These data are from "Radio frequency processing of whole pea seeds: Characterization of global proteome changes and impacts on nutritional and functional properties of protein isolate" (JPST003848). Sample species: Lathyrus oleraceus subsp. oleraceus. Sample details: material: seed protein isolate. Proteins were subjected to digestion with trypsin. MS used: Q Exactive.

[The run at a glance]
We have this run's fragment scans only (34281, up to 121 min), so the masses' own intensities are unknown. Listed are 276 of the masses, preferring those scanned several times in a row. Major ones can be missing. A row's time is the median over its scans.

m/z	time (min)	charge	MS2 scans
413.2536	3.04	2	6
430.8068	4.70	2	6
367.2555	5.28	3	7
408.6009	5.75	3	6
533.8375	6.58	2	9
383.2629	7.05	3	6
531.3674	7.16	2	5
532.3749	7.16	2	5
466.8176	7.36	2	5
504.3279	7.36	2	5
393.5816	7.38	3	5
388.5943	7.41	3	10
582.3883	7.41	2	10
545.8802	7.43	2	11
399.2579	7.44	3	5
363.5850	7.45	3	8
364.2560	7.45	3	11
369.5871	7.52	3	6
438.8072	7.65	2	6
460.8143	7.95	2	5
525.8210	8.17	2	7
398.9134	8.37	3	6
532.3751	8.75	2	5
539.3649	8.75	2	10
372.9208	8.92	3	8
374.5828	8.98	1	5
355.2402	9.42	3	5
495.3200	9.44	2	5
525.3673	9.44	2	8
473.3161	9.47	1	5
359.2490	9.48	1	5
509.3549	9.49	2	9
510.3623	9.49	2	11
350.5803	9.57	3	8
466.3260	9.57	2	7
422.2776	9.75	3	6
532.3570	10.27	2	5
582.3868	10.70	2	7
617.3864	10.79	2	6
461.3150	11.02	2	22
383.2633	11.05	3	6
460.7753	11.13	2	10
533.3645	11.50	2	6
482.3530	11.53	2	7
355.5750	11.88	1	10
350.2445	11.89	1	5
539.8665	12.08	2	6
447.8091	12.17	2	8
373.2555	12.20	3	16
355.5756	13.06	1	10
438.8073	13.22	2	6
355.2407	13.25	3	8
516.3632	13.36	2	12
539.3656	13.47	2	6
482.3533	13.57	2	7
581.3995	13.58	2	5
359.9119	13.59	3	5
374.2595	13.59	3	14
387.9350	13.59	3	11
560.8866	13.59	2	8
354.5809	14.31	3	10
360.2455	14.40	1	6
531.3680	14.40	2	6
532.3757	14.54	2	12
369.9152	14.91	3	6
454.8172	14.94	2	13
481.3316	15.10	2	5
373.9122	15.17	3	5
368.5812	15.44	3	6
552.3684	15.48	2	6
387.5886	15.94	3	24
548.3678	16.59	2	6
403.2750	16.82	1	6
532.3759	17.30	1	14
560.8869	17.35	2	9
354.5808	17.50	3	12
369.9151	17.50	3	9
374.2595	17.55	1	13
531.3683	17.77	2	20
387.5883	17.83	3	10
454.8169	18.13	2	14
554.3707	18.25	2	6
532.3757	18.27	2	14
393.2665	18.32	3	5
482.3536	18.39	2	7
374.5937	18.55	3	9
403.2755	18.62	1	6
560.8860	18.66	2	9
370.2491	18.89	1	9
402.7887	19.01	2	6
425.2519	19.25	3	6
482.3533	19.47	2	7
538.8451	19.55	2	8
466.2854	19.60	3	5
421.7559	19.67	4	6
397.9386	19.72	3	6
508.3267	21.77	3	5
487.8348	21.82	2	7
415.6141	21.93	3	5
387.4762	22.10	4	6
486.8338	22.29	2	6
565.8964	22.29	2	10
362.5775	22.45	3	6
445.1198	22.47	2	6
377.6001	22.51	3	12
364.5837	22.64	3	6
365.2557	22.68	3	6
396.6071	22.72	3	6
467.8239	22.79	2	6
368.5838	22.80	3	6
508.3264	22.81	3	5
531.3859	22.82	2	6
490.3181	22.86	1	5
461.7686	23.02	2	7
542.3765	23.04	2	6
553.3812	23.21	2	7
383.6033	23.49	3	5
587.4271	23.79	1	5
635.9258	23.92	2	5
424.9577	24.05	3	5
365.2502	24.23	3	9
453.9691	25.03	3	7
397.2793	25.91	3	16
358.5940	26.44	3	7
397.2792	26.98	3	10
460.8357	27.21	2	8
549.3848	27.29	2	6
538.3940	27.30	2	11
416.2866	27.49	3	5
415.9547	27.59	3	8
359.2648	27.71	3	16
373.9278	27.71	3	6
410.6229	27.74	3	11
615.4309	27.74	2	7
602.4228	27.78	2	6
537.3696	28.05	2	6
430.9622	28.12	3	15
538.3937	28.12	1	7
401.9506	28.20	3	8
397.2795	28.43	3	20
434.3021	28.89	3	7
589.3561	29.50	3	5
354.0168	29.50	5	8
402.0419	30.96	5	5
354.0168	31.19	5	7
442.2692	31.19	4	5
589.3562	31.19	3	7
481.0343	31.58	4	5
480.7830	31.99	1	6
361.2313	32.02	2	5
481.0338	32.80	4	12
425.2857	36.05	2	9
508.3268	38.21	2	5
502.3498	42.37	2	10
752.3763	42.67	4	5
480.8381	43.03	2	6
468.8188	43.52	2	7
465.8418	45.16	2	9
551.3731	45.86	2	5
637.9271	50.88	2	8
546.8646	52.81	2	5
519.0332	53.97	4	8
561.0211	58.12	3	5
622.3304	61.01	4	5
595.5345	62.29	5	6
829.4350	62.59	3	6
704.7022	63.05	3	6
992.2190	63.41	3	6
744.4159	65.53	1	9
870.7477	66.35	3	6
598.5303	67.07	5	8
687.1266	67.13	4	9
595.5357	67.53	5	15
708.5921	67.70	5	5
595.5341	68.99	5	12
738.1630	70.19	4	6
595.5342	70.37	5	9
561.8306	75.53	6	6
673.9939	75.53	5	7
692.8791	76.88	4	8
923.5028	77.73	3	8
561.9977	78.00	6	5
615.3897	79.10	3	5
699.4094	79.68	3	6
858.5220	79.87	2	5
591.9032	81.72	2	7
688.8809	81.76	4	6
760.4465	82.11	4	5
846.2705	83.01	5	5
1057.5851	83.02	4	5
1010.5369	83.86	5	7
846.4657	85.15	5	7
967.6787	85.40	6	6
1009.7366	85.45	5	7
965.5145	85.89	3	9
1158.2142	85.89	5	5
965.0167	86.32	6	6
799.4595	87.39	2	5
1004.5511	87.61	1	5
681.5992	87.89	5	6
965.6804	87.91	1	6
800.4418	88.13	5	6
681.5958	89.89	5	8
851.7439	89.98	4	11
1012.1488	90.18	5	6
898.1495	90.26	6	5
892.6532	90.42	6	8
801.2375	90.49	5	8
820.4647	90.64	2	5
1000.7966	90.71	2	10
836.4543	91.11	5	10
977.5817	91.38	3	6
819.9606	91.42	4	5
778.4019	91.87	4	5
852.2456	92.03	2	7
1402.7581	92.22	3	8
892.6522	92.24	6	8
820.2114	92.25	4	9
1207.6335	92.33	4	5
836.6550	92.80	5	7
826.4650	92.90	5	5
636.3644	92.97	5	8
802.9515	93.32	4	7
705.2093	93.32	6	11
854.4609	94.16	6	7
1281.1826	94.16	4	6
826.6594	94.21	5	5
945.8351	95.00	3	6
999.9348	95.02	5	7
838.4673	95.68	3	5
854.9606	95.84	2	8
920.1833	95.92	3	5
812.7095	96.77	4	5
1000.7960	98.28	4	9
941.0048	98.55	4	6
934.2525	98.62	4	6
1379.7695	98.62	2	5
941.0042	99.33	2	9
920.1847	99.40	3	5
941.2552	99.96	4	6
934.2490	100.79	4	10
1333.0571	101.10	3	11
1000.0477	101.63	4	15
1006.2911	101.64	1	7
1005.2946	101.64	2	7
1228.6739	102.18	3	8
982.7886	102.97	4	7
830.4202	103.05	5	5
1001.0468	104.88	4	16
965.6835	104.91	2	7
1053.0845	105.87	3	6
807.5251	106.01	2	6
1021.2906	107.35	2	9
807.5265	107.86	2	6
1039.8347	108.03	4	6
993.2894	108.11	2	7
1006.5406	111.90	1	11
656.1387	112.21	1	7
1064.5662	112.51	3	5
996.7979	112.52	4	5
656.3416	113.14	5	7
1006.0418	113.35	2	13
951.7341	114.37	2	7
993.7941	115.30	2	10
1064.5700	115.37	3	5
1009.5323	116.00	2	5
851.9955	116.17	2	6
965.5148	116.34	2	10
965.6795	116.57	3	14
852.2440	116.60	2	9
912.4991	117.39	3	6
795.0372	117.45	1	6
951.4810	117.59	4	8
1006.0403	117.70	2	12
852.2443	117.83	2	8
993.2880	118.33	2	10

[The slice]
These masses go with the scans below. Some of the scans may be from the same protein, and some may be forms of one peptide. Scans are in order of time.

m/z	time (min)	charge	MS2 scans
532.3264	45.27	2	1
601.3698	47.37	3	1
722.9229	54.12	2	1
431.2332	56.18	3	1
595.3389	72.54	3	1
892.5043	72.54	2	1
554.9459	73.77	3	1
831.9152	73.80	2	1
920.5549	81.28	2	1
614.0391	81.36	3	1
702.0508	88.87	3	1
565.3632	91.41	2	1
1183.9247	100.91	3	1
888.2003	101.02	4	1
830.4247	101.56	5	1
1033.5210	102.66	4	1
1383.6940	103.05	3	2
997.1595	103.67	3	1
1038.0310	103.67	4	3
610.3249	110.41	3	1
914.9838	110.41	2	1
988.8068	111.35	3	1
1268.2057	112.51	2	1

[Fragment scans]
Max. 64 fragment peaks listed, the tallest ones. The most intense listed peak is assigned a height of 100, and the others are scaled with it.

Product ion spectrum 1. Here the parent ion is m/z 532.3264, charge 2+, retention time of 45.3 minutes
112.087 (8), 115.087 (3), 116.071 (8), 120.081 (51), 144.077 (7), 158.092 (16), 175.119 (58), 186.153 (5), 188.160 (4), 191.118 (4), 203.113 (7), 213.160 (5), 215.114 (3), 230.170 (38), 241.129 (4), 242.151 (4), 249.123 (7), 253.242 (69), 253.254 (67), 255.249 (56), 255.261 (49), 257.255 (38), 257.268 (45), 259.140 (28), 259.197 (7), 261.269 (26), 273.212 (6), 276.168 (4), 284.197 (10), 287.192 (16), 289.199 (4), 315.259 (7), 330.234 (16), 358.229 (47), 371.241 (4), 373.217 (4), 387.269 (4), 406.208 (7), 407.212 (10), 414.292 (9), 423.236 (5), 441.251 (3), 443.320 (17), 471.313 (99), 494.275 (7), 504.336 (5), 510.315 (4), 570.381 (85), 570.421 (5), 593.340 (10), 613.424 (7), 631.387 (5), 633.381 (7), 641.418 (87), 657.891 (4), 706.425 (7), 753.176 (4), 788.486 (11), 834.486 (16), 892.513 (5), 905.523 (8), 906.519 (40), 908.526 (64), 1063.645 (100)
What each peak is: 175.119 = y1, 276.168 = y2, 423.236 = y3, 494.275 = y4, 593.340 = y5, 706.425 = y6, 287.192 = b1, 358.229 = b2, 471.313 = b3, 570.381 = b4, 641.418 = b5, 788.486 = b6, 158.092 = y1-NH3, 259.140 = y2-NH3, 406.208 = y3-NH3, 259.197 = a1, 330.234 = a2, 443.320 = a3, 613.424 = a5, 1063.645 = precursor, 213.160 = internal-IV, 249.123 = internal-FT, 284.197 = internal-AIV, 112.087 = imm. R-NH3, 120.081 = imm. F, 230.170 = tag ion
First choice: (tmt)-GAIVAFTR 99%

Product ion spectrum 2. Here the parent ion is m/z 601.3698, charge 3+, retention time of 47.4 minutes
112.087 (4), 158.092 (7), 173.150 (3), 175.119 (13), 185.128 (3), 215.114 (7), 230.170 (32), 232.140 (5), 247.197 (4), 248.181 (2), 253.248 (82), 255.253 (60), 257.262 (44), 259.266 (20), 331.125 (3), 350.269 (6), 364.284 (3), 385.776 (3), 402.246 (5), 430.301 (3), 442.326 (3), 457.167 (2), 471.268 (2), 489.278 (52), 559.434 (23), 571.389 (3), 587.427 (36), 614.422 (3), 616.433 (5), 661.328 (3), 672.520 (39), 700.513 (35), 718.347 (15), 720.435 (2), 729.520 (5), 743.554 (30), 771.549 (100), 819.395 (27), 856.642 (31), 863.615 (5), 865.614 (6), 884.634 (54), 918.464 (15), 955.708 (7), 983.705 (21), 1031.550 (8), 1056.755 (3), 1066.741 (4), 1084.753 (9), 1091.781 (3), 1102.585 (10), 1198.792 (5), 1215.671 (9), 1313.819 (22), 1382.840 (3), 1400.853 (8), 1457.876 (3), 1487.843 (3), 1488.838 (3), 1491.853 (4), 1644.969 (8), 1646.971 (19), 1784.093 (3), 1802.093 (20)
What each peak is: 175.119 = y1, 232.140 = y2, 402.246 = y4, 489.278 = y5, 661.328 = y7, 718.347 = y8, 819.395 = y9, 918.464 = y10, 1031.550 = y11, 1102.585 = y12, 1215.671 = y13, 587.427 = b1, 700.513 = b2, 771.549 = b3, 884.634 = b4, 983.705 = b5, 1084.753 = b6, 571.389 = b7^2, 1198.792 = b8, 1313.819 = b9, 1400.853 = b10, 1457.876 = b11, 158.092 = y1-NH3, 215.114 = y2-NH3, 471.268 = y5-H2O, 1066.741 = b6-H2O, 1382.840 = b10-H2O, 720.435 = b11-H2O^2, 559.434 = a1, 672.520 = a2, 743.554 = a3, 856.642 = a4, 955.708 = a5, 1056.755 = a6, 1802.093 = precursor, 185.128 = internal-IA, 331.125 = internal-TGGD, 112.087 = imm. R-NH3, 230.170 = tag ion
First choice: (tmt)-K(tmt)IALVTGGDSGIGR 99%

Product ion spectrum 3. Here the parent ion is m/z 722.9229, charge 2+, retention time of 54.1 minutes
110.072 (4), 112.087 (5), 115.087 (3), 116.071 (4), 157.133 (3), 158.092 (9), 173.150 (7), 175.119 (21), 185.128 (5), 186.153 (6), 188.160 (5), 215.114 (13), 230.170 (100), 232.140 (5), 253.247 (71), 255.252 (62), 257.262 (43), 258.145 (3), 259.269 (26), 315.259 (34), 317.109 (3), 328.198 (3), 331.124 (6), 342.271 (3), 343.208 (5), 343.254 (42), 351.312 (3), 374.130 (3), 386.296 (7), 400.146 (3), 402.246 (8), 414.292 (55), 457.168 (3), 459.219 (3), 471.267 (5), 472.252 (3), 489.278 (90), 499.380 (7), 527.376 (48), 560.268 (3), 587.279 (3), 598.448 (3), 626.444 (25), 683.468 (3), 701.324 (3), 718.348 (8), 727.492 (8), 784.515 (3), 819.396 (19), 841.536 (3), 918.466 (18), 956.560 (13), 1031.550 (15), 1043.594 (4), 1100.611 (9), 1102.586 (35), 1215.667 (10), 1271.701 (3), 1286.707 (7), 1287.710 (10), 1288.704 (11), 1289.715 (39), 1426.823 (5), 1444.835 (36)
Relative to scan 2, this peptide measures about 357.26 Da lighter. Shared peaks include scan 2's y2, y4, y5, y8, y9, y10, y11 and y12. Shifted by that mass: scan 2's b2 to 343.254 (b1 here), b3 to 414.292 (b2 here), b4 to 527.376 (b3 here), b5 to 626.444 (b4 here), b6 to 727.492 (b5 here).
What each peak is: 175.119 = y1, 232.140 = y2, 402.246 = y4, 489.278 = y5, 718.348 = y8, 819.396 = y9, 918.466 = y10, 1031.550 = y11, 1102.586 = y12, 343.254 = b1, 414.292 = b2, 527.376 = b3, 626.444 = b4, 727.492 = b5, 784.515 = b6, 841.536 = b7, 956.560 = b8, 1043.594 = b9, 1100.611 = b10, 158.092 = y1-NH3, 215.114 = y2-NH3, 328.198 = y3-NH3, 471.267 = y5-H2O, 472.252 = y5-NH3, 587.279 = y6-NH3, 701.324 = y8-NH3, 315.259 = a1, 386.296 = a2, 499.380 = a3, 598.448 = a4, 1444.835 = precursor, 157.133 = internal-AL-CO, 185.128 = internal-AL, 258.145 = internal-VTG, 317.109 = internal-GGDS, 331.124 = internal-TGGD, 112.087 = imm. R-NH3, 230.170 = tag ion
First choice: (tmt)-IALVTGGDSGIGR 99%

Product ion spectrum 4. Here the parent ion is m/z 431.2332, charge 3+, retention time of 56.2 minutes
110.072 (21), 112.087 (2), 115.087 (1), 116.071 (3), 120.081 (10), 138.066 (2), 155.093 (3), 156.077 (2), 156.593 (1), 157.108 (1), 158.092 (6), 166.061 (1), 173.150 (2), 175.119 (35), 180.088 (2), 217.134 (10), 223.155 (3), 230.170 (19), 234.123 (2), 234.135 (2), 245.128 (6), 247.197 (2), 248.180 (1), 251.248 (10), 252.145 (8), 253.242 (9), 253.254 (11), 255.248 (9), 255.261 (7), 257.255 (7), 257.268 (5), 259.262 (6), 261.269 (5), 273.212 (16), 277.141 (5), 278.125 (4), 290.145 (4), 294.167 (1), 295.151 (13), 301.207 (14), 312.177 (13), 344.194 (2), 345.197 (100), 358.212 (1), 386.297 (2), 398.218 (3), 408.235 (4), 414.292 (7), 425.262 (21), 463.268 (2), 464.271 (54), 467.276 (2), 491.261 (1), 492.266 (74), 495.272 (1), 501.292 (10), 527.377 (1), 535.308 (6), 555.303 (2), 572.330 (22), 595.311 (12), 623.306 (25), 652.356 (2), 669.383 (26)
What each peak is: 175.119 = y1, 312.177 = y2, 156.593 = y2^2, 425.262 = y3, 572.330 = y4, 669.383 = y5, 345.197 = b1, 492.266 = b2, 623.306 = b3, 157.108 = y1-H2O, 158.092 = y1-NH3, 294.167 = y2-H2O, 295.151 = y2-NH3, 408.235 = y3-NH3, 555.303 = y4-NH3, 652.356 = y5-NH3, 464.271 = a2, 595.311 = a3, 217.134 = internal-PF-CO, 245.128 = internal-PF, 358.212 = internal-PFL, 398.218 = internal-FLH, 495.272 = internal-PFLH, 110.072 = imm. H, 112.087 = imm. R-NH3, 120.081 = imm. F, 230.170 = tag ion
First choice: (tmt)-DFMPFLHR 99%

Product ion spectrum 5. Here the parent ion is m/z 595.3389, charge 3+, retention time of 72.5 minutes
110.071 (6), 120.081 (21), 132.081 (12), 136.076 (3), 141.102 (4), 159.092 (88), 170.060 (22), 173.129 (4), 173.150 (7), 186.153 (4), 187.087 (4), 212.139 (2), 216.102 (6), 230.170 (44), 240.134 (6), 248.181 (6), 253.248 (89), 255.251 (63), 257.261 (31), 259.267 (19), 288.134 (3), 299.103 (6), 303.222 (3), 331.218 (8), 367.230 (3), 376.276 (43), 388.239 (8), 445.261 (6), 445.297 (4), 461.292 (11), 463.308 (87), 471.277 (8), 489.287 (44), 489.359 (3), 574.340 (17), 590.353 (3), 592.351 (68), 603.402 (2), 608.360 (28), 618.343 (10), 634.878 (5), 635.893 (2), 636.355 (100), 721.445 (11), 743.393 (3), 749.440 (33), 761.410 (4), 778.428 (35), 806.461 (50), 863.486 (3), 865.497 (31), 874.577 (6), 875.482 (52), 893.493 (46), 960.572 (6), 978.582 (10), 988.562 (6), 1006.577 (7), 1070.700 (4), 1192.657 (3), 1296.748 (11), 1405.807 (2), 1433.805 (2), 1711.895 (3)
What each peak is: 376.276 = y1, 463.308 = y2, 592.351 = y3, 778.428 = y4, 331.218 = b1, 388.239 = b2, 489.287 = b3, 636.355 = b4, 749.440 = b5, 806.461 = b6, 893.493 = b7, 1006.577 = b8, 1192.657 = b9, 445.297 = y2-H2O, 574.340 = y3-H2O, 761.410 = y4-NH3, 471.277 = b3-H2O, 618.343 = b4-H2O, 875.482 = b7-H2O, 988.562 = b8-H2O, 303.222 = a1, 461.292 = a3, 608.360 = a4, 721.445 = a5, 865.497 = a7, 978.582 = a8, 120.081 = imm. F, 159.092 = imm. W, 230.170 = tag ion
First choice: (tmt)-TGTFLGSLWESK(tmt) 99%

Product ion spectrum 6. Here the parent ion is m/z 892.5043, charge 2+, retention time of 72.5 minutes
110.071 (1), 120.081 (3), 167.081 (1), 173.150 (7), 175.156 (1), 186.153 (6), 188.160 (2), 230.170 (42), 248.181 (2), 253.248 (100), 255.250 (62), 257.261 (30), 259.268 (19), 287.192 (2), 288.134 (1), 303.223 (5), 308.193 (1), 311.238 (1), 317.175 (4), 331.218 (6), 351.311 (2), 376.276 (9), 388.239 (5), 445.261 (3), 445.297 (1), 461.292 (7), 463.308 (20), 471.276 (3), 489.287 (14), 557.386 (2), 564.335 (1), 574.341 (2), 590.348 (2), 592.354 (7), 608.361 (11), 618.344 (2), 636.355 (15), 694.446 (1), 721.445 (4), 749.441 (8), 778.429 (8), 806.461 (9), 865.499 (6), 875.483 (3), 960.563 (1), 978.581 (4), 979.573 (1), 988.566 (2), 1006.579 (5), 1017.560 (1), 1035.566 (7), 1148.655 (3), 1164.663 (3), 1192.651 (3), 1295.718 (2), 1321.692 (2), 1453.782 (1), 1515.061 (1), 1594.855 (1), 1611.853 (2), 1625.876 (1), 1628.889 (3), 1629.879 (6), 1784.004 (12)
The same neutral mass as scan 5, at another charge and at about the same time. Recurring here: scan 5's b5, b6, b8, b9, y1, y2, y3 and y4.
What each peak is: 376.276 = y1, 463.308 = y2, 592.354 = y3, 778.429 = y4, 1035.566 = y7, 1148.655 = y8, 1295.718 = y9, 1453.782 = y11, 331.218 = b1, 388.239 = b2, 489.287 = b3, 636.355 = b4, 749.441 = b5, 806.461 = b6, 1006.579 = b8, 1192.651 = b9, 1321.692 = b10, 445.297 = y2-H2O, 574.341 = y3-H2O, 1017.560 = y7-H2O, 471.276 = b3-H2O, 618.344 = b4-H2O, 875.483 = b7-H2O, 988.566 = b8-H2O, 303.223 = a1, 461.292 = a3, 608.361 = a4, 721.445 = a5, 978.581 = a8, 1164.663 = a9, 1784.004 = precursor, 120.081 = imm. F, 230.170 = tag ion
First choice: (tmt)-TGTFLGSLWESK(tmt) 99%

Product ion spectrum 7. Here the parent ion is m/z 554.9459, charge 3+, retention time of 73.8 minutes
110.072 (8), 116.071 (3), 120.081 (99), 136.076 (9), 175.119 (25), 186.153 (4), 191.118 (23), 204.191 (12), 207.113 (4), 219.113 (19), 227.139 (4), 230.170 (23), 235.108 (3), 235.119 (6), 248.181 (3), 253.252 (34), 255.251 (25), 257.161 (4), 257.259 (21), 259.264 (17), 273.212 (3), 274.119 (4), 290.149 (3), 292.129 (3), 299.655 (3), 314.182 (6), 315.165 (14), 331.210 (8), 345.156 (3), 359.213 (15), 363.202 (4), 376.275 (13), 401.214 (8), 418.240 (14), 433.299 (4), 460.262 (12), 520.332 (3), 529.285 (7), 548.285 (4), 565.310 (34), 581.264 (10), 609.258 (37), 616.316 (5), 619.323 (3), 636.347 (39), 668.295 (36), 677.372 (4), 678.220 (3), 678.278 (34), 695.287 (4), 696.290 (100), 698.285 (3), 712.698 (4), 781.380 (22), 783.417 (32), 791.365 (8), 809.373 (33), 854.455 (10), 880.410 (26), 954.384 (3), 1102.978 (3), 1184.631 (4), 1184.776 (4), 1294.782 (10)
What each peak is: 175.119 = y1, 331.210 = y3, 418.240 = y4, 565.310 = y5, 636.347 = y6, 783.417 = y7, 854.455 = y8, 359.213 = b1, 460.262 = b2, 609.258 = b3, 696.290 = b4, 809.373 = b5, 880.410 = b6, 257.161 = y2-NH3, 314.182 = y3-NH3, 401.214 = y4-NH3, 548.285 = y5-NH3, 619.323 = y6-NH3, 678.278 = b4-H2O, 791.365 = b5-H2O, 581.264 = a3, 668.295 = a4, 781.380 = a5, 191.118 = internal-AF-CO, 207.113 = internal-FS-CO, 219.113 = internal-AF, 235.108 = internal-FS, 274.119 = internal-FSG-H2O, 290.149 = internal-AFA, 292.129 = internal-FSG, 120.081 = imm. F, 230.170 = tag ion
First choice: [+229.1629]-ETC[+45.9877]SIAFAFSGVR 90%

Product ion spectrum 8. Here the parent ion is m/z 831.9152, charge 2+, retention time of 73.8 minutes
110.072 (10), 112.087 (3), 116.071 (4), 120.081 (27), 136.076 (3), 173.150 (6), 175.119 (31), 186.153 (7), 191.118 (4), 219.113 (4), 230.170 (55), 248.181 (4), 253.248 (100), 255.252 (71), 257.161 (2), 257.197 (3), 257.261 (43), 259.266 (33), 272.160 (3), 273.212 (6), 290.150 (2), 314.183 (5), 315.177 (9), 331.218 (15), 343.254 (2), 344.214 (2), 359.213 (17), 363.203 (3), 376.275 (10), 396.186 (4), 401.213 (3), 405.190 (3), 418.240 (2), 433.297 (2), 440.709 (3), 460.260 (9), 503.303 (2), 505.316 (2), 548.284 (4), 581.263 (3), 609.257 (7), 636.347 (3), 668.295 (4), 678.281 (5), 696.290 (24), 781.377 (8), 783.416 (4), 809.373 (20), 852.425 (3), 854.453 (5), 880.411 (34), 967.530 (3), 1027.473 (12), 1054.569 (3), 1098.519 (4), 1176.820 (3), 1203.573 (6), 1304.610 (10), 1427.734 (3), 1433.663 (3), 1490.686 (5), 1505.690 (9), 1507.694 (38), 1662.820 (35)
Same neutral mass as scan 7, in a different charge state and at about the same time. Recurring here: that scan's b4, b5, b6, y1, y4, y6, y7 and y8.
What each peak is: 175.119 = y1, 418.240 = y4, 636.347 = y6, 783.416 = y7, 854.453 = y8, 967.530 = y9, 1054.569 = y10, 1203.573 = y11, 1304.610 = y12, 359.213 = b1, 460.260 = b2, 609.257 = b3, 696.290 = b4, 809.373 = b5, 880.411 = b6, 1027.473 = b7, 1098.519 = b8, 257.161 = y2-NH3, 314.183 = y3-NH3, 401.213 = y4-NH3, 548.284 = y5-NH3, 678.281 = b4-H2O, 331.218 = a1, 581.263 = a3, 668.295 = a4, 781.377 = a5, 1662.820 = precursor, 272.160 = internal-SIA, 290.150 = internal-AFA, 112.087 = imm. R-NH3, 120.081 = imm. F, 230.170 = tag ion
First choice: [+229.1629]-ETC[+45.9877]SIAFAFSGVR 90%

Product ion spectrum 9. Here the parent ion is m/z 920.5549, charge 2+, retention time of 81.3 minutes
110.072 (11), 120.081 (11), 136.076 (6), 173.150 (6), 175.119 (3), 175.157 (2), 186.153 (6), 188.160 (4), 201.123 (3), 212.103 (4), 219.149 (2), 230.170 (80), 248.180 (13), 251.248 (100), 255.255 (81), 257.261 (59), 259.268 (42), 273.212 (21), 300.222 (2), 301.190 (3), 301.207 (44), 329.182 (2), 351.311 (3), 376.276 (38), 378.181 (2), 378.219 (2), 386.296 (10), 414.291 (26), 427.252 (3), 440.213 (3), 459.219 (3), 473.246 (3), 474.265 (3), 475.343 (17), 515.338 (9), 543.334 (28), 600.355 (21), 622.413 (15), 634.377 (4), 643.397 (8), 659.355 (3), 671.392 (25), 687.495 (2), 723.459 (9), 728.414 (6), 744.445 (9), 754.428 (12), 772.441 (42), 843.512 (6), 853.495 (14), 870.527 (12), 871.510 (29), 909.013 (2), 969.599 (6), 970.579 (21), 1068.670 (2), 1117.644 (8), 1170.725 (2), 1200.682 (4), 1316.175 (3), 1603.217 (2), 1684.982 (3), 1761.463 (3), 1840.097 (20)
What each peak is: 376.276 = y1, 475.343 = y2, 622.413 = y3, 723.459 = y4, 870.527 = y5, 969.599 = y6, 1068.670 = y7, 301.207 = b1, 414.291 = b2, 543.334 = b3, 600.355 = b4, 671.392 = b5, 772.441 = b6, 871.510 = b7, 970.579 = b8, 1117.644 = b9, 754.428 = b6-H2O, 853.495 = b7-H2O, 1200.682 = b10-H2O, 273.212 = a1, 386.296 = a2, 515.338 = a3, 643.397 = a5, 744.445 = a6, 843.512 = a7, 1840.097 = precursor, 201.123 = internal-TV, 329.182 = internal-GATV, 120.081 = imm. F, 230.170 = tag ion
First choice: (tmt)-ALEGATVVFTFVK(tmt) 99%

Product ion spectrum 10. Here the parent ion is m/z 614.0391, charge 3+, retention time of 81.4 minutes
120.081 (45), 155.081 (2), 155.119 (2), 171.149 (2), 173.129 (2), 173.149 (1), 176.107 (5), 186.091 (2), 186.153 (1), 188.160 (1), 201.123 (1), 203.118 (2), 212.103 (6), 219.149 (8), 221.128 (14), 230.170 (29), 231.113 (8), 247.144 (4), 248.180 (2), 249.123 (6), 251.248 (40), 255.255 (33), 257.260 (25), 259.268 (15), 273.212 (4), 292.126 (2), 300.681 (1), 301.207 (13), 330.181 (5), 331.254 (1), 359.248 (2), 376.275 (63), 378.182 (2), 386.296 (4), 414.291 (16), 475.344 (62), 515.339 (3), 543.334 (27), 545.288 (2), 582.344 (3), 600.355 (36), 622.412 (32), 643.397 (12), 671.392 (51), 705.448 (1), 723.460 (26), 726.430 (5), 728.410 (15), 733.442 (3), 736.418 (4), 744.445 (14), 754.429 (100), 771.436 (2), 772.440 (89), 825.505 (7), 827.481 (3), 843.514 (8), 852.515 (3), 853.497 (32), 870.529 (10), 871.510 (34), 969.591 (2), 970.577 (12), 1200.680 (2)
The same neutral mass as scan 9, in a different charge state and at about the same time. The peaks in common include that scan's b7, b8, y1, y2, y3, y4, y5 and y6.
What each peak is: 376.275 = y1, 475.344 = y2, 622.412 = y3, 723.460 = y4, 870.529 = y5, 969.591 = y6, 301.207 = b1, 414.291 = b2, 543.334 = b3, 600.355 = b4, 671.392 = b5, 772.440 = b6, 871.510 = b7, 970.577 = b8, 359.248 = y1-NH3, 705.448 = y4-H2O, 852.515 = y5-H2O, 582.344 = b4-H2O, 754.429 = b6-H2O, 853.497 = b7-H2O, 1200.680 = b10-H2O, 273.212 = a1, 386.296 = a2, 515.339 = a3, 643.397 = a5, 744.445 = a6, 843.514 = a7, 173.129 = internal-TV-CO, 201.123 = internal-TV, 219.149 = internal-VF-CO, 221.128 = internal-FT-CO, 231.113 = internal-FT-H2O, 247.144 = internal-VF, 249.123 = internal-FT, 120.081 = imm. F, 230.170 = tag ion
First choice: (tmt)-ALEGATVVFTFVK(tmt) 99%

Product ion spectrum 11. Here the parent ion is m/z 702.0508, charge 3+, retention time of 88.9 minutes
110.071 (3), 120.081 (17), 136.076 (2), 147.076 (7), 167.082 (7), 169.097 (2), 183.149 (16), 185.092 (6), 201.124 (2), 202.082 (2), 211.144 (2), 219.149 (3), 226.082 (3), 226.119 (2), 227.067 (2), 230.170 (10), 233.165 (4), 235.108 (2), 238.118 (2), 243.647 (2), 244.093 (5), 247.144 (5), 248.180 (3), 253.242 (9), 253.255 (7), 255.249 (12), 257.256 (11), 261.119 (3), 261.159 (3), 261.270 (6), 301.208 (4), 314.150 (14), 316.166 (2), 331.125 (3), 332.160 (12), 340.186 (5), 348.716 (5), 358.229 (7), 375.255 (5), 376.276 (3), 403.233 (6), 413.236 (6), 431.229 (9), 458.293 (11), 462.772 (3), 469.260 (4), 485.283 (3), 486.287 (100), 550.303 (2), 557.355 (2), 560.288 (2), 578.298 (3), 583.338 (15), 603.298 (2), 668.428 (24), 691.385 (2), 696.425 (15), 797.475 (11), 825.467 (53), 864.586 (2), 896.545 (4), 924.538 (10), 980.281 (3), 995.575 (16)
What each peak is: 147.076 = y1, 261.119 = y2, 301.208 = b1, 358.229 = b2, 486.287 = b3, 583.338 = b4, 696.425 = b5, 825.467 = b6, 924.538 = b7, 995.575 = b8, 244.093 = y2-NH3, 331.125 = y3-NH3, 469.260 = b3-NH3, 458.293 = a3, 668.428 = a5, 797.475 = a6, 896.545 = a7, 167.082 = internal-PS-H2O, 169.097 = internal-AP, 183.149 = internal-PI-CO, 185.092 = internal-PS, 202.082 = internal-SN, 211.144 = internal-PI, 219.149 = internal-FV-CO, 226.119 = internal-QP, 233.165 = internal-FL-CO, 235.108 = internal-SF, 247.144 = internal-FV, 261.159 = internal-FL, 314.150 = internal-PSF-H2O, 332.160 = internal-PSF, 340.186 = internal-PIE, 413.236 = internal-IEVA, 431.229 = internal-PSFV, 578.298 = internal-PSFVF, 691.385 = internal-PSFVFL, 120.081 = imm. F, 230.170 = tag ion
First choice: (tmt)-AGQPIEVAPSFVFLASNQ 99%

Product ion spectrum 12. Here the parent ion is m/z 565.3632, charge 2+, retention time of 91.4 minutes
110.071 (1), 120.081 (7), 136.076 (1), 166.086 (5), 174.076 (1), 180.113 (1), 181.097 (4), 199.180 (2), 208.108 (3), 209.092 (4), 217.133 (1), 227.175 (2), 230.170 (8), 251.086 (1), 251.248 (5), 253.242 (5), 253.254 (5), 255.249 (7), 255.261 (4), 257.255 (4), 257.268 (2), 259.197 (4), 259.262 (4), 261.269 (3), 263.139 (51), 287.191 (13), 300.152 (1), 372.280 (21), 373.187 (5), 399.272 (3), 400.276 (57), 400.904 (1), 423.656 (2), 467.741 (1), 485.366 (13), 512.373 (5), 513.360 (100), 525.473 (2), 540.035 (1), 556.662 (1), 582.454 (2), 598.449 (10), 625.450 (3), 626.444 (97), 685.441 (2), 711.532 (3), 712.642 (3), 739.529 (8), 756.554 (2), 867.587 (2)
What each peak is: 166.086 = y1, 263.139 = y2, 287.191 = b1, 400.276 = b2, 513.360 = b3, 626.444 = b4, 739.529 = b5, 867.587 = b6, 373.187 = y3-H2O, 259.197 = a1, 372.280 = a2, 485.366 = a3, 598.449 = a4, 711.532 = a5, 199.180 = internal-LI-CO, 227.175 = internal-LI, 120.081 = imm. F, 230.170 = tag ion
First choice: (tmt)-GLILIQPF 99%

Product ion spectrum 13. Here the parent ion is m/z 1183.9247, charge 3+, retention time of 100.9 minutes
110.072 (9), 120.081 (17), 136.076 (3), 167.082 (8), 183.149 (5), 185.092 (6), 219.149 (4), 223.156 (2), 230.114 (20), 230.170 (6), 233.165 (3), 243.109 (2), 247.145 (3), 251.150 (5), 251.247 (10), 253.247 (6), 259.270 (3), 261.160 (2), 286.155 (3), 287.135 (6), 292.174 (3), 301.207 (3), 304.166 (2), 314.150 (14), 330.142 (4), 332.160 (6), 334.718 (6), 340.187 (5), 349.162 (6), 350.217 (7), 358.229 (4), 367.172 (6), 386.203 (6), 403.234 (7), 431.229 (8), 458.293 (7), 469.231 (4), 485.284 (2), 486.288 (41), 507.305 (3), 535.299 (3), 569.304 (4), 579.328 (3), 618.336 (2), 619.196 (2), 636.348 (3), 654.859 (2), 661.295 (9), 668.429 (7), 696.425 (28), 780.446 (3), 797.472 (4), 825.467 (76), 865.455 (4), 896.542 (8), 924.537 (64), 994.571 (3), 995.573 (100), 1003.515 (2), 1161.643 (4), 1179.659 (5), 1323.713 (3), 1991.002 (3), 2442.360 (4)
Against scan 11, the neutral mass is about 1445.62 Da heavier. The peaks in common include scan 11's b1, b2, b3, b5, b6, b7 and b8.
What each peak is: 230.114 = y2, 367.172 = y3, 579.328 = y5, 865.455 = y8, 301.207 = b1, 358.229 = b2, 486.288 = b3, 696.425 = b5, 825.467 = b6, 924.537 = b7, 995.573 = b8, 1179.659 = b10, 349.162 = y3-H2O, 1161.643 = b10-H2O, 458.293 = a3, 668.429 = a5, 797.472 = a6, 896.542 = a7, 167.082 = internal-PS-H2O, 185.092 = internal-PS, 219.149 = internal-FV-CO, 223.156 = internal-LH-CO, 233.165 = internal-FL-CO, 243.109 = internal-NQ, 247.145 = internal-FV, 251.150 = internal-LH, 261.160 = internal-FL, 287.135 = internal-TGQ, 314.150 = internal-PSF-H2O, 330.142 = internal-SNQ, 332.160 = internal-PSF, 340.187 = internal-PIE, 350.217 = internal-VLH, 386.203 = internal-LASN, 431.229 = internal-PSFV, 110.072 = imm. H, 120.081 = imm. F, 136.076 = imm. Y, 230.170 = tag ion
First choice: [+229.1629]-AGQPIEVAPSFVFLASNQC[+45.9877]SSYITGQVLHPN 90%

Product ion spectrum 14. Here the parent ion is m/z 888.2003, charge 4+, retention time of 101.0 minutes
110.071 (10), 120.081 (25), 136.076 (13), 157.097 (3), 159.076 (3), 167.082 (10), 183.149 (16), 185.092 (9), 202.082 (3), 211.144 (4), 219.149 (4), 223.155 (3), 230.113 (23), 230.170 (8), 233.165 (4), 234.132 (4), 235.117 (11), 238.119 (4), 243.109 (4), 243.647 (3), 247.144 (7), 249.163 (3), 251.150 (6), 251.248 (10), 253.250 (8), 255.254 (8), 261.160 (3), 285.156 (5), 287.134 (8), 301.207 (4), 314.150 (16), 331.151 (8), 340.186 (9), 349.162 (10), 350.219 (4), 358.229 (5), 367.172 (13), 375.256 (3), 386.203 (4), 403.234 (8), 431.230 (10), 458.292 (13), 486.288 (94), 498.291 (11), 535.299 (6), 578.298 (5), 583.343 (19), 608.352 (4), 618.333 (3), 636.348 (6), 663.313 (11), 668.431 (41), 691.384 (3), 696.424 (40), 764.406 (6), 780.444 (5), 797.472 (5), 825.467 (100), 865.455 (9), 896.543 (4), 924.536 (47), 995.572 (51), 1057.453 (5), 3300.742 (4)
Same neutral mass as scan 13, in a different charge state and at about the same time. Shared peaks include scan 13's b3, b5, b6, b7, b8, y2, y3 and y8.
What each peak is: 230.113 = y2, 367.172 = y3, 764.406 = y7, 865.455 = y8, 301.207 = b1, 358.229 = b2, 486.288 = b3, 583.343 = b4, 696.424 = b5, 825.467 = b6, 924.536 = b7, 995.572 = b8, 349.162 = y3-H2O, 458.292 = a3, 668.431 = a5, 797.472 = a6, 896.543 = a7, 157.097 = internal-PS-CO, 159.076 = internal-AS, 167.082 = internal-PS-H2O, 183.149 = internal-PI-CO, 185.092 = internal-PS, 202.082 = internal-SN, 211.144 = internal-PI, 219.149 = internal-FV-CO, 223.155 = internal-LH-CO, 233.165 = internal-FL-CO, 235.117 = internal-HP, 243.109 = internal-NQ, 247.144 = internal-FV, 251.150 = internal-LH, 261.160 = internal-FL, 285.156 = internal-GQV, 287.134 = internal-TGQ, 340.186 = internal-PIE, 350.219 = internal-VLH, 386.203 = internal-LASN, 431.230 = internal-PSFV, 578.298 = internal-PSFVF, 691.384 = internal-PSFVFL, 110.071 = imm. H, 120.081 = imm. F, 136.076 = imm. Y, 230.170 = tag ion
First choice: [+229.1629]-AGQPIEVAPSFVFLASNQC[+45.9877]SSYITGQVLHPN 90%

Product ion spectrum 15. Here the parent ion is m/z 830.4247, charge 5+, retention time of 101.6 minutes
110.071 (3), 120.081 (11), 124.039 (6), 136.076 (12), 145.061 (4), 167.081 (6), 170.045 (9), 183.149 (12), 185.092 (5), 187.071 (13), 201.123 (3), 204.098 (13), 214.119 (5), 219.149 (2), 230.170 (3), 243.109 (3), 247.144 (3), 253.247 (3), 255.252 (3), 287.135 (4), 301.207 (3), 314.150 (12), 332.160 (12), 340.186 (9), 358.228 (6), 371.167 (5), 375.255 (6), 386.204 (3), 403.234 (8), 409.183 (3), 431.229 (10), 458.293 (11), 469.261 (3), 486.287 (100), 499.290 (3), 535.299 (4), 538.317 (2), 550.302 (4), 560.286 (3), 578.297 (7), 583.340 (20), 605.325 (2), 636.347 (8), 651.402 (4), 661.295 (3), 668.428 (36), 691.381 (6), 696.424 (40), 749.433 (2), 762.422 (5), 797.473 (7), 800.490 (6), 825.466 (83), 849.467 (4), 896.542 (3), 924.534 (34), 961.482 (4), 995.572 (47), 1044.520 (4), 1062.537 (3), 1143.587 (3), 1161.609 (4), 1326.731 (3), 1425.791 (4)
Relative to scan 14, the neutral mass is about 598.32 Da heavier. The peaks in common include scan 14's b1, b2, b3, b4, b5, b6, b7 and b8.
What each peak is: 204.098 = y2, 301.207 = b1, 358.228 = b2, 486.287 = b3, 583.340 = b4, 696.424 = b5, 825.466 = b6, 924.534 = b7, 995.572 = b8, 1326.731 = b11, 1425.791 = b12, 187.071 = y2-NH3, 469.261 = b3-NH3, 458.293 = a3, 668.428 = a5, 797.473 = a6, 896.542 = a7, 167.081 = internal-PS-H2O, 185.092 = internal-PS, 201.123 = internal-TV, 214.119 = internal-VN, 219.149 = internal-FV-CO, 243.109 = internal-NQ, 247.144 = internal-FV, 287.135 = internal-TGQ, 314.150 = internal-PSF-H2O, 332.160 = internal-PSF, 340.186 = internal-PIE, 386.204 = internal-LASN, 431.229 = internal-PSFV, 578.297 = internal-PSFVF, 691.381 = internal-PSFVFL, 110.071 = imm. H, 120.081 = imm. F, 136.076 = imm. Y, 230.170 = tag ion
First choice: [+229.1629]-AGQPIEVAPSFVFLASNQC[+45.9877]SSYITGQVLHPNGGTVVNA 90%

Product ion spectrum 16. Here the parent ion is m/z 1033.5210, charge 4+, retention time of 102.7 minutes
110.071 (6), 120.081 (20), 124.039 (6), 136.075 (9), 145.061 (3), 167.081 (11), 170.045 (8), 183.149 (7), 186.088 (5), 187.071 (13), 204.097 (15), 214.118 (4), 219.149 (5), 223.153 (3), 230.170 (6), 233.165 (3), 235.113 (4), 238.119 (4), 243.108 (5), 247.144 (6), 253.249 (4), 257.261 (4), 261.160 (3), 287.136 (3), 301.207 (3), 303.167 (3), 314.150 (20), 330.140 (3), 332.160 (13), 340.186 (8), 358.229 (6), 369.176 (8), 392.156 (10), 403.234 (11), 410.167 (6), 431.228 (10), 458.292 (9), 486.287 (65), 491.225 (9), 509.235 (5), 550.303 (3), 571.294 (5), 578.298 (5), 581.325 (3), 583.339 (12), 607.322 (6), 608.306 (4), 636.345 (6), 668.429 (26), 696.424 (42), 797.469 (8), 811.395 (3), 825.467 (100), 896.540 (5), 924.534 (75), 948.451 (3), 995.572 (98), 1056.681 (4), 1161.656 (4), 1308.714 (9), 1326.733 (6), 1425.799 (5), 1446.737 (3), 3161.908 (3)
What each peak is: 204.097 = y2, 303.167 = y3, 811.395 = y9, 948.451 = y10, 1446.737 = y15, 301.207 = b1, 358.229 = b2, 486.287 = b3, 583.339 = b4, 696.424 = b5, 825.467 = b6, 924.534 = b7, 995.572 = b8, 1326.733 = b11, 1425.799 = b12, 186.088 = y2-H2O, 187.071 = y2-NH3, 1161.656 = b10-H2O, 1308.714 = b11-H2O, 458.292 = a3, 668.429 = a5, 797.469 = a6, 896.540 = a7, 214.118 = internal-VN, 219.149 = internal-FV-CO, 233.165 = internal-FL-CO, 243.108 = internal-NQ, 247.144 = internal-FV, 261.160 = internal-FL, 287.136 = internal-TGQ, 314.150 = internal-PSF-H2O, 330.140 = internal-SNQ, 332.160 = internal-PSF, 340.186 = internal-PIE, 410.167 = internal-PN[-17.0265]GGT, 431.228 = internal-PSFV, 509.235 = internal-PN[-17.0265]GGTV, 578.298 = internal-PSFVF, 110.071 = imm. H, 120.081 = imm. F, 136.075 = imm. Y, 230.170 = tag ion
First choice: [+229.1629]-AGQPIEVAPSFVFLASNQC[+45.9877]SSYITGQVLHPN[-17.0265]GGTVVNA 25%

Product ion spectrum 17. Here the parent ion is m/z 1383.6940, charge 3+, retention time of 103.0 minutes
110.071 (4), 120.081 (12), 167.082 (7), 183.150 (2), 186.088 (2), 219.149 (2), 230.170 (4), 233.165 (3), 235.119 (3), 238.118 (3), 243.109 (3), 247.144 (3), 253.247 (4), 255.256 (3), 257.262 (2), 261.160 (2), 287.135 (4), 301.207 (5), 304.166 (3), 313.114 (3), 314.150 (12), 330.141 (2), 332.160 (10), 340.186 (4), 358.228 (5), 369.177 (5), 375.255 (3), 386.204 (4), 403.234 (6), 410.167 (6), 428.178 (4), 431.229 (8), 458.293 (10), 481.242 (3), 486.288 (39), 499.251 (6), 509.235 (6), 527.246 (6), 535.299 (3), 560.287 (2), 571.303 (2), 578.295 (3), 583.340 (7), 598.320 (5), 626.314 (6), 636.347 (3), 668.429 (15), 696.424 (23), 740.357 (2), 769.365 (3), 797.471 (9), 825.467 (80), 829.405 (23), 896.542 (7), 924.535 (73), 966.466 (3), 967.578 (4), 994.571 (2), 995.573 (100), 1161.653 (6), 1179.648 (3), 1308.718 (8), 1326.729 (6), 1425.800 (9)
Relative to scan 15, the neutral mass is about 0.97 Da heavier. The peaks in common include that scan's b3, b4, b5, b6, b7, b8, b11 and b12.
What each peak is: 829.405 = y9, 966.466 = y10, 301.207 = b1, 358.228 = b2, 486.288 = b3, 583.340 = b4, 696.424 = b5, 825.467 = b6, 924.535 = b7, 995.573 = b8, 1179.648 = b10, 1326.729 = b11, 1425.800 = b12, 186.088 = y2-H2O, 1161.653 = b10-H2O, 1308.718 = b11-H2O, 458.293 = a3, 668.429 = a5, 797.471 = a6, 896.542 = a7, 967.578 = a8, 219.149 = internal-FV-CO, 233.165 = internal-FL-CO, 235.119 = internal-HP, 243.109 = internal-NQ, 247.144 = internal-FV, 261.160 = internal-FL, 287.135 = internal-TGQ, 314.150 = internal-PSF-H2O, 330.141 = internal-SNQ, 332.160 = internal-PSF, 340.186 = internal-PIE, 386.204 = internal-LASN, 428.178 = internal-PN[+0.9840]GGT, 431.229 = internal-PSFV, 481.242 = internal-SFVF, 527.246 = internal-PN[+0.9840]GGTV, 578.295 = internal-PSFVF, 110.071 = imm. H, 120.081 = imm. F, 230.170 = tag ion
First choice: [+229.1629]-AGQPIEVAPSFVFLASNQC[+45.9877]SSYITGQVLHPN[+0.9840]GGTVVNA 75%

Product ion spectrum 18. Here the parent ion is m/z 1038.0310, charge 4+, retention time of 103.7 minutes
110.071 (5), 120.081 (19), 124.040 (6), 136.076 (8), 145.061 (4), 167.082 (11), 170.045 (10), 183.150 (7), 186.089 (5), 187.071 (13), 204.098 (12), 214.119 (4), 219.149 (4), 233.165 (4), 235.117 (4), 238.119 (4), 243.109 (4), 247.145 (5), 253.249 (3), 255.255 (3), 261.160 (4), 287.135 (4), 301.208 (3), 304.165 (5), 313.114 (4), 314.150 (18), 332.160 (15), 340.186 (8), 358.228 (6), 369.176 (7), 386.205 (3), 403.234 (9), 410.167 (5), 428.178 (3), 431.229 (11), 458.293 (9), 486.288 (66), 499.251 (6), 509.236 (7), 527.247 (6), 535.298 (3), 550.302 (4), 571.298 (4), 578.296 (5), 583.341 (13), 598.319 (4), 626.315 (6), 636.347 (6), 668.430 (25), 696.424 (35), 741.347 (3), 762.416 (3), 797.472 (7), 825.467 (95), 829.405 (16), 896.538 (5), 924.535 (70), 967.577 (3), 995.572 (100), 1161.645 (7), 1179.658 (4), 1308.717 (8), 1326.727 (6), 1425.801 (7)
Relative to scan 15, the neutral mass is about 1.01 Da heavier. Shared peaks include that scan's b4, b5, b6, b7, b8, b11, b12 and y2.
What each peak is: 204.098 = y2, 829.405 = y9, 301.208 = b1, 358.228 = b2, 486.288 = b3, 583.341 = b4, 696.424 = b5, 825.467 = b6, 924.535 = b7, 995.572 = b8, 1179.658 = b10, 1326.727 = b11, 1425.801 = b12, 186.089 = y2-H2O, 187.071 = y2-NH3, 1161.645 = b10-H2O, 1308.717 = b11-H2O, 458.293 = a3, 668.430 = a5, 797.472 = a6, 896.538 = a7, 967.577 = a8, 214.119 = internal-VN, 219.149 = internal-FV-CO, 233.165 = internal-FL-CO, 235.117 = internal-HP, 243.109 = internal-NQ, 247.145 = internal-FV, 261.160 = internal-FL, 287.135 = internal-TGQ, 314.150 = internal-PSF-H2O, 332.160 = internal-PSF, 340.186 = internal-PIE, 386.205 = internal-LASN, 428.178 = internal-PN[+0.9840]GGT, 431.229 = internal-PSFV, 527.247 = internal-PN[+0.9840]GGTV, 578.296 = internal-PSFVF, 110.071 = imm. H, 120.081 = imm. F, 136.076 = imm. Y
First choice: [+229.1629]-AGQPIEVAPSFVFLASNQC[+45.9877]SSYITGQVLHPN[+0.9840]GGTVVNA 70%; else [+229.1629]-AGQPIEVAPSFVFLASNQC[+45.9877]SSYITGQVLHPNGGTVVNA picked at isotope +1 10%
The 1 Da shift has two readings: isotope or deamidation.

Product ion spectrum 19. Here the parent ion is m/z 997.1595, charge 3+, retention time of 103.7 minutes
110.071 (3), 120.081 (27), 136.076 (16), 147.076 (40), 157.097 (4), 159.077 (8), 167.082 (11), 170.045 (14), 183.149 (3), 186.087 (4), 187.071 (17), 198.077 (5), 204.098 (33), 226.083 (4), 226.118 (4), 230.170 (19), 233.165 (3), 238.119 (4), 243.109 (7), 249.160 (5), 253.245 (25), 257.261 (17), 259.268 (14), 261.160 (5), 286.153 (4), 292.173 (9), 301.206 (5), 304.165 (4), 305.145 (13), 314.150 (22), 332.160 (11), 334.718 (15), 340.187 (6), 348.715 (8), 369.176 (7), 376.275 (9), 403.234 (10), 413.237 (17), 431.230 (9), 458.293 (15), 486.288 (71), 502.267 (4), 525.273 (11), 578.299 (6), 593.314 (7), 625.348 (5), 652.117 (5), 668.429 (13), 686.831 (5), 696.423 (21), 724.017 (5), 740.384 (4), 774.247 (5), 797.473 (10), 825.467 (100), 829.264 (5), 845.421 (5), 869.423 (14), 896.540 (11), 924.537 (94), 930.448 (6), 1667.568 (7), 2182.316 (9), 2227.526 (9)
Relative to scan 13, this peptide measures about 560.30 Da lighter. The peaks in common include scan 13's b1, b3, b5, b6 and b7.
What each peak is: 147.076 = y1, 204.098 = y2, 305.145 = y3, 301.206 = b1, 486.288 = b3, 696.423 = b5, 825.467 = b6, 924.537 = b7, 186.087 = y2-H2O, 187.071 = y2-NH3, 458.293 = a3, 668.429 = a5, 797.473 = a6, 896.540 = a7, 159.077 = internal-AS, 226.118 = internal-QP, 233.165 = internal-FL-CO, 243.109 = internal-NQ, 261.160 = internal-FL, 314.150 = internal-PSF-H2O, 332.160 = internal-PSF, 340.187 = internal-PIE, 413.237 = internal-IEVA, 431.230 = internal-PSFV, 578.299 = internal-PSFVF, 120.081 = imm. F, 136.076 = imm. Y, 230.170 = tag ion
First choice: [+229.1629]-AGQPIEVAPSFVFLASNQC[+45.9877]SSYITGQ 90%

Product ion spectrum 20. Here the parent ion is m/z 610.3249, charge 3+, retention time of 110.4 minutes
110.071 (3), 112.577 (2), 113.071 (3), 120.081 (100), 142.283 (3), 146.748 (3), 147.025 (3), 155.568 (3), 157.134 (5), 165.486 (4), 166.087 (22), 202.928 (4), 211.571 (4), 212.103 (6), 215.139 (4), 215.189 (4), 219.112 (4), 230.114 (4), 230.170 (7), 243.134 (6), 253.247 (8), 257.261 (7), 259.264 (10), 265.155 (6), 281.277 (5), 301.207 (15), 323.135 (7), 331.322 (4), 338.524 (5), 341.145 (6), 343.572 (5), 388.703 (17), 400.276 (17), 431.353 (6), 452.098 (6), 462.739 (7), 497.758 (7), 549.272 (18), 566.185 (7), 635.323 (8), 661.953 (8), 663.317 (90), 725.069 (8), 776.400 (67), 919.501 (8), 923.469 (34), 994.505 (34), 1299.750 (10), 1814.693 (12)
What each peak is: 166.087 = y1, 265.155 = y2, 301.207 = b1, 400.276 = b2, 549.272 = b3, 663.317 = b4, 776.400 = b5, 923.469 = b6, 994.505 = b7, 635.323 = a4, 212.103 = internal-GAT-H2O, 215.139 = internal-LE-CO, 219.112 = internal-FA, 230.114 = internal-GAT, 243.134 = internal-LE, 120.081 = imm. F, 230.170 = tag ion
First choice: [+229.1629]-AVC[+45.9877]NLFALEGATVVF 90%

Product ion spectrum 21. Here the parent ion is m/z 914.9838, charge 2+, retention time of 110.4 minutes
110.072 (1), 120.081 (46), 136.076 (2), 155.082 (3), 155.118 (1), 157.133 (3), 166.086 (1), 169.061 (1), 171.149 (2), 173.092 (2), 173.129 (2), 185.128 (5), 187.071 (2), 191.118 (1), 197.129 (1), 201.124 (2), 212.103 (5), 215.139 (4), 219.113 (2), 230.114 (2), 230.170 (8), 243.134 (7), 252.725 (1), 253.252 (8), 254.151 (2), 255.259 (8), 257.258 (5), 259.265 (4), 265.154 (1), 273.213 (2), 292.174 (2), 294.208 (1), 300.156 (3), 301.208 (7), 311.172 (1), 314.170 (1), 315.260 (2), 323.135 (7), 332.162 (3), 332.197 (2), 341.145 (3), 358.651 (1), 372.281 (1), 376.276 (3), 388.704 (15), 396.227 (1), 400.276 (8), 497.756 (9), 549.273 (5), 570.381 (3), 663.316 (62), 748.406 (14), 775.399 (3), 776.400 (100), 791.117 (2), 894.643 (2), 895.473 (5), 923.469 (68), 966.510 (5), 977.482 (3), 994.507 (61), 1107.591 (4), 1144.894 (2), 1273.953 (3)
The same neutral mass as scan 20, in a different charge state and at about the same time. Recurring here: scan 20's b2, b3, b4, b5, b6, b7, y1 and y2.
What each peak is: 166.086 = y1, 265.154 = y2, 301.208 = b1, 400.276 = b2, 549.273 = b3, 663.316 = b4, 776.400 = b5, 923.469 = b6, 994.507 = b7, 1107.591 = b8, 977.482 = b7-NH3, 273.213 = a1, 372.281 = a2, 748.406 = a5, 895.473 = a6, 966.510 = a7, 155.082 = internal-AT-H2O, 157.133 = internal-AL-CO, 169.061 = internal-EG-H2O, 173.092 = internal-AT, 173.129 = internal-TV-CO, 185.128 = internal-AL, 187.071 = internal-EG, 191.118 = internal-FA-CO, 201.124 = internal-TV, 212.103 = internal-GAT-H2O, 215.139 = internal-LE-CO, 219.113 = internal-FA, 230.114 = internal-GAT, 243.134 = internal-LE, 300.156 = internal-LEG, 314.170 = internal-ALE, 332.197 = internal-LFA, 120.081 = imm. F, 230.170 = tag ion
First choice: [+229.1629]-AVC[+45.9877]NLFALEGATVVF 90%

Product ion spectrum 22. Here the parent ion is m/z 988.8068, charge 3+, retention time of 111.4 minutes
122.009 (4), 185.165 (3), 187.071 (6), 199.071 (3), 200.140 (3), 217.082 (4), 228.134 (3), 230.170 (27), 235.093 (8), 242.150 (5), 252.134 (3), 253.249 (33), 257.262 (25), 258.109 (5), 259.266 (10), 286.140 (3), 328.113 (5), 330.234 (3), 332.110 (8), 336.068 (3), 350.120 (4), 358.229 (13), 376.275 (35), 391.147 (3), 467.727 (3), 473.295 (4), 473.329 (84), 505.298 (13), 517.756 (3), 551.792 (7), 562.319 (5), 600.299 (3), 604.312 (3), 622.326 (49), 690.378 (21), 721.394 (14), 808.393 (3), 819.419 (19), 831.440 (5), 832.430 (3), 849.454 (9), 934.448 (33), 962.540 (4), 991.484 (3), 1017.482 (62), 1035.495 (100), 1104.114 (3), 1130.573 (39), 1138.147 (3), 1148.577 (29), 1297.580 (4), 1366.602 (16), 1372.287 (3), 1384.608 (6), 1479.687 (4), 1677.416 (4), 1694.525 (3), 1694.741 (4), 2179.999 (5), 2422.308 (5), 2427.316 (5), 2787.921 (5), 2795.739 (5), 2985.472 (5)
What each peak is: 376.275 = y1, 473.329 = y2, 622.326 = y3, 721.394 = y4, 849.454 = y5, 962.540 = y6, 358.229 = b1, 505.298 = b2, 562.319 = b3, 690.378 = b4, 819.419 = b5, 934.448 = b6, 1035.495 = b7, 1148.577 = b8, 1297.580 = b9, 1384.608 = b10, 604.312 = y3-H2O, 832.430 = y5-NH3, 1017.482 = b7-H2O, 1130.573 = b8-H2O, 1366.602 = b10-H2O, 1479.687 = b11-H2O, 330.234 = a1, 187.071 = internal-AD, 199.071 = internal-DT-H2O, 200.140 = internal-QV-CO, 217.082 = internal-DT, 228.134 = internal-QV, 242.150 = internal-IQ, 258.109 = internal-QE, 286.140 = internal-VAD, 332.110 = internal-IC[+45.9877]S-H2O, 336.068 = internal-DAC[+45.9877], 350.120 = internal-IC[+45.9877]S, 391.147 = internal-C[+45.9877]IQ, 230.170 = tag ion
First choice: [+229.1629]-QFGQEDTIC[+45.9877]SLVADAC[+45.9877]IQVC[+45.9877]PK[+229.1629] 90%

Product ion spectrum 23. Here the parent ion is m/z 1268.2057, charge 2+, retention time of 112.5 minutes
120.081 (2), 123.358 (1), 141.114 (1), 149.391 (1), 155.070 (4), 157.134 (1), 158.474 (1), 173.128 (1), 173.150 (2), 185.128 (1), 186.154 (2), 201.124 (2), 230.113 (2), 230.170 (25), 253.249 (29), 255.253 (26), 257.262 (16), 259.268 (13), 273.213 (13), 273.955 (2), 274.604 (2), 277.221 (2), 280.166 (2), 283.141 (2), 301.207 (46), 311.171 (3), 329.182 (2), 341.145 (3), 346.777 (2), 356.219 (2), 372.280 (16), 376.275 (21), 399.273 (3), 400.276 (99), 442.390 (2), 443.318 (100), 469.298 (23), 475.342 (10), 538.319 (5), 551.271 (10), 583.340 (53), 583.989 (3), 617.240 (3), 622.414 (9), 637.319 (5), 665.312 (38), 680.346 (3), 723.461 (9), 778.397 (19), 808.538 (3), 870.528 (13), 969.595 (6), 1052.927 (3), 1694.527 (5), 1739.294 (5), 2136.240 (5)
What each peak is: 376.275 = y1, 475.342 = y2, 622.414 = y3, 723.461 = y4, 870.528 = y5, 969.595 = y6, 301.207 = b1, 400.276 = b2, 551.271 = b3, 665.312 = b4, 778.397 = b5, 273.213 = a1, 372.280 = a2, 637.319 = a4, 157.134 = internal-AL-CO, 173.128 = internal-TV-CO, 185.128 = internal-AL, 201.124 = internal-TV, 230.113 = internal-GAT, 329.182 = internal-GATV, 120.081 = imm. F, 230.170 = tag ion
First choice: [+229.1629]-AVC[+47.9847]NLFALEGATVVFTFVK[+229.1629] 40%

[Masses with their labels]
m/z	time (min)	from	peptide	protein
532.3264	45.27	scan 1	(tmt)-GAIVAFTR	NADPH-dependent aldehyde reductase 1 (A0A9D4XPH4)
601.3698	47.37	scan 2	(tmt)-K(tmt)IALVTGGDSGIGR	NADPH-dependent aldehyde reductase 1 (A0A9D4XPH4)
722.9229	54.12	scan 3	(tmt)-IALVTGGDSGIGR	NADPH-dependent aldehyde reductase 1 (A0A9D4XPH4)
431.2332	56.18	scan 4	(tmt)-DFMPFLHR	Ribonuclease (A0A9D4WM19)
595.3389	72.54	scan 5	(tmt)-TGTFLGSLWESK(tmt)	Ribonuclease (A0A9D4WM19)
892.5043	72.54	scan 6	(tmt)-TGTFLGSLWESK(tmt)	Ribonuclease (A0A9D4WM19)
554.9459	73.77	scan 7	[+229.1629]-ETC[+45.9877]SIAFAFSGVR	Ribonuclease (A0A9D4WM19)
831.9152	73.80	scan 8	[+229.1629]-ETC[+45.9877]SIAFAFSGVR	Ribonuclease (A0A9D4WM19)
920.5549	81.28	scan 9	(tmt)-ALEGATVVFTFVK(tmt)	NADPH-dependent aldehyde reductase 1 (A0A9D4XPH4)
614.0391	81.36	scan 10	(tmt)-ALEGATVVFTFVK(tmt)	NADPH-dependent aldehyde reductase 1 (A0A9D4XPH4)
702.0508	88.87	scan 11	(tmt)-AGQPIEVAPSFVFLASNQ	NADPH-dependent aldehyde reductase 1 (A0A9D4XPH4)
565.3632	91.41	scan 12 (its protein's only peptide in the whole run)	(tmt)-GLILIQPF	Alpha/beta hydrolase fold-3 domain-containing protein (A0A9D4WGW5) (rests on one peptide)
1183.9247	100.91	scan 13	[+229.1629]-AGQPIEVAPSFVFLASNQC[+45.9877]SSYITGQVLHPN	NADPH-dependent aldehyde reductase 1 (A0A9D4XPH4)
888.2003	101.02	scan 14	[+229.1629]-AGQPIEVAPSFVFLASNQC[+45.9877]SSYITGQVLHPN	NADPH-dependent aldehyde reductase 1 (A0A9D4XPH4)
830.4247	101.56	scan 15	[+229.1629]-AGQPIEVAPSFVFLASNQC[+45.9877]SSYITGQVLHPNGGTVVNA	NADPH-dependent aldehyde reductase 1 (A0A9D4XPH4)
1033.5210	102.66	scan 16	[+229.1629]-AGQPIEVAPSFVFLASNQC[+45.9877]SSYITGQVLHPN[-17.0265]GGTVVNA (only a guess)	NADPH-dependent aldehyde reductase 1 (A0A9D4XPH4), if the peptide is right
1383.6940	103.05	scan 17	[+229.1629]-AGQPIEVAPSFVFLASNQC[+45.9877]SSYITGQVLHPN[+0.9840]GGTVVNA (uncertain)	NADPH-dependent aldehyde reductase 1 (A0A9D4XPH4), if the peptide is right
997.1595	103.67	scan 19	[+229.1629]-AGQPIEVAPSFVFLASNQC[+45.9877]SSYITGQ	NADPH-dependent aldehyde reductase 1 (A0A9D4XPH4)
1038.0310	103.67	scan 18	[+229.1629]-AGQPIEVAPSFVFLASNQC[+45.9877]SSYITGQVLHPN[+0.9840]GGTVVNA (uncertain)	NADPH-dependent aldehyde reductase 1 (A0A9D4XPH4), if the peptide is right
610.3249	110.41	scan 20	[+229.1629]-AVC[+45.9877]NLFALEGATVVF	NADPH-dependent aldehyde reductase 1 (A0A9D4XPH4)
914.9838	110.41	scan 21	[+229.1629]-AVC[+45.9877]NLFALEGATVVF	NADPH-dependent aldehyde reductase 1 (A0A9D4XPH4)
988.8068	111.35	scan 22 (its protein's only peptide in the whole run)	[+229.1629]-QFGQEDTIC[+45.9877]SLVADAC[+45.9877]IQVC[+45.9877]PK[+229.1629]	CCT-theta (A0A9D4W3Q5) (rests on one peptide)
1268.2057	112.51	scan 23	[+229.1629]-AVC[+47.9847]NLFALEGATVVFTFVK[+229.1629] (only a guess)	NADPH-dependent aldehyde reductase 1 (A0A9D4XPH4), if the peptide is right

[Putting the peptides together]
- Scans 1, 2, 3, 9, 10, 11, 13, 14, 15, 19, 20 and 21: 9 peptides of NADPH-dependent aldehyde reductase 1 (KIW84_030484, A0A9D4XPH4). These scans cover residues 43-75, 202-209 and 256-293 of its 293 residues. Scans 16, 17, 18 and 23 may belong here too.
- Scans 4, 5, 6, 7 and 8: 3 peptides of Ribonuclease (KIW84_051821, A0A9D4WM19). These scans cover residues 578-585, 609-621 and 656-667 of its 989 residues.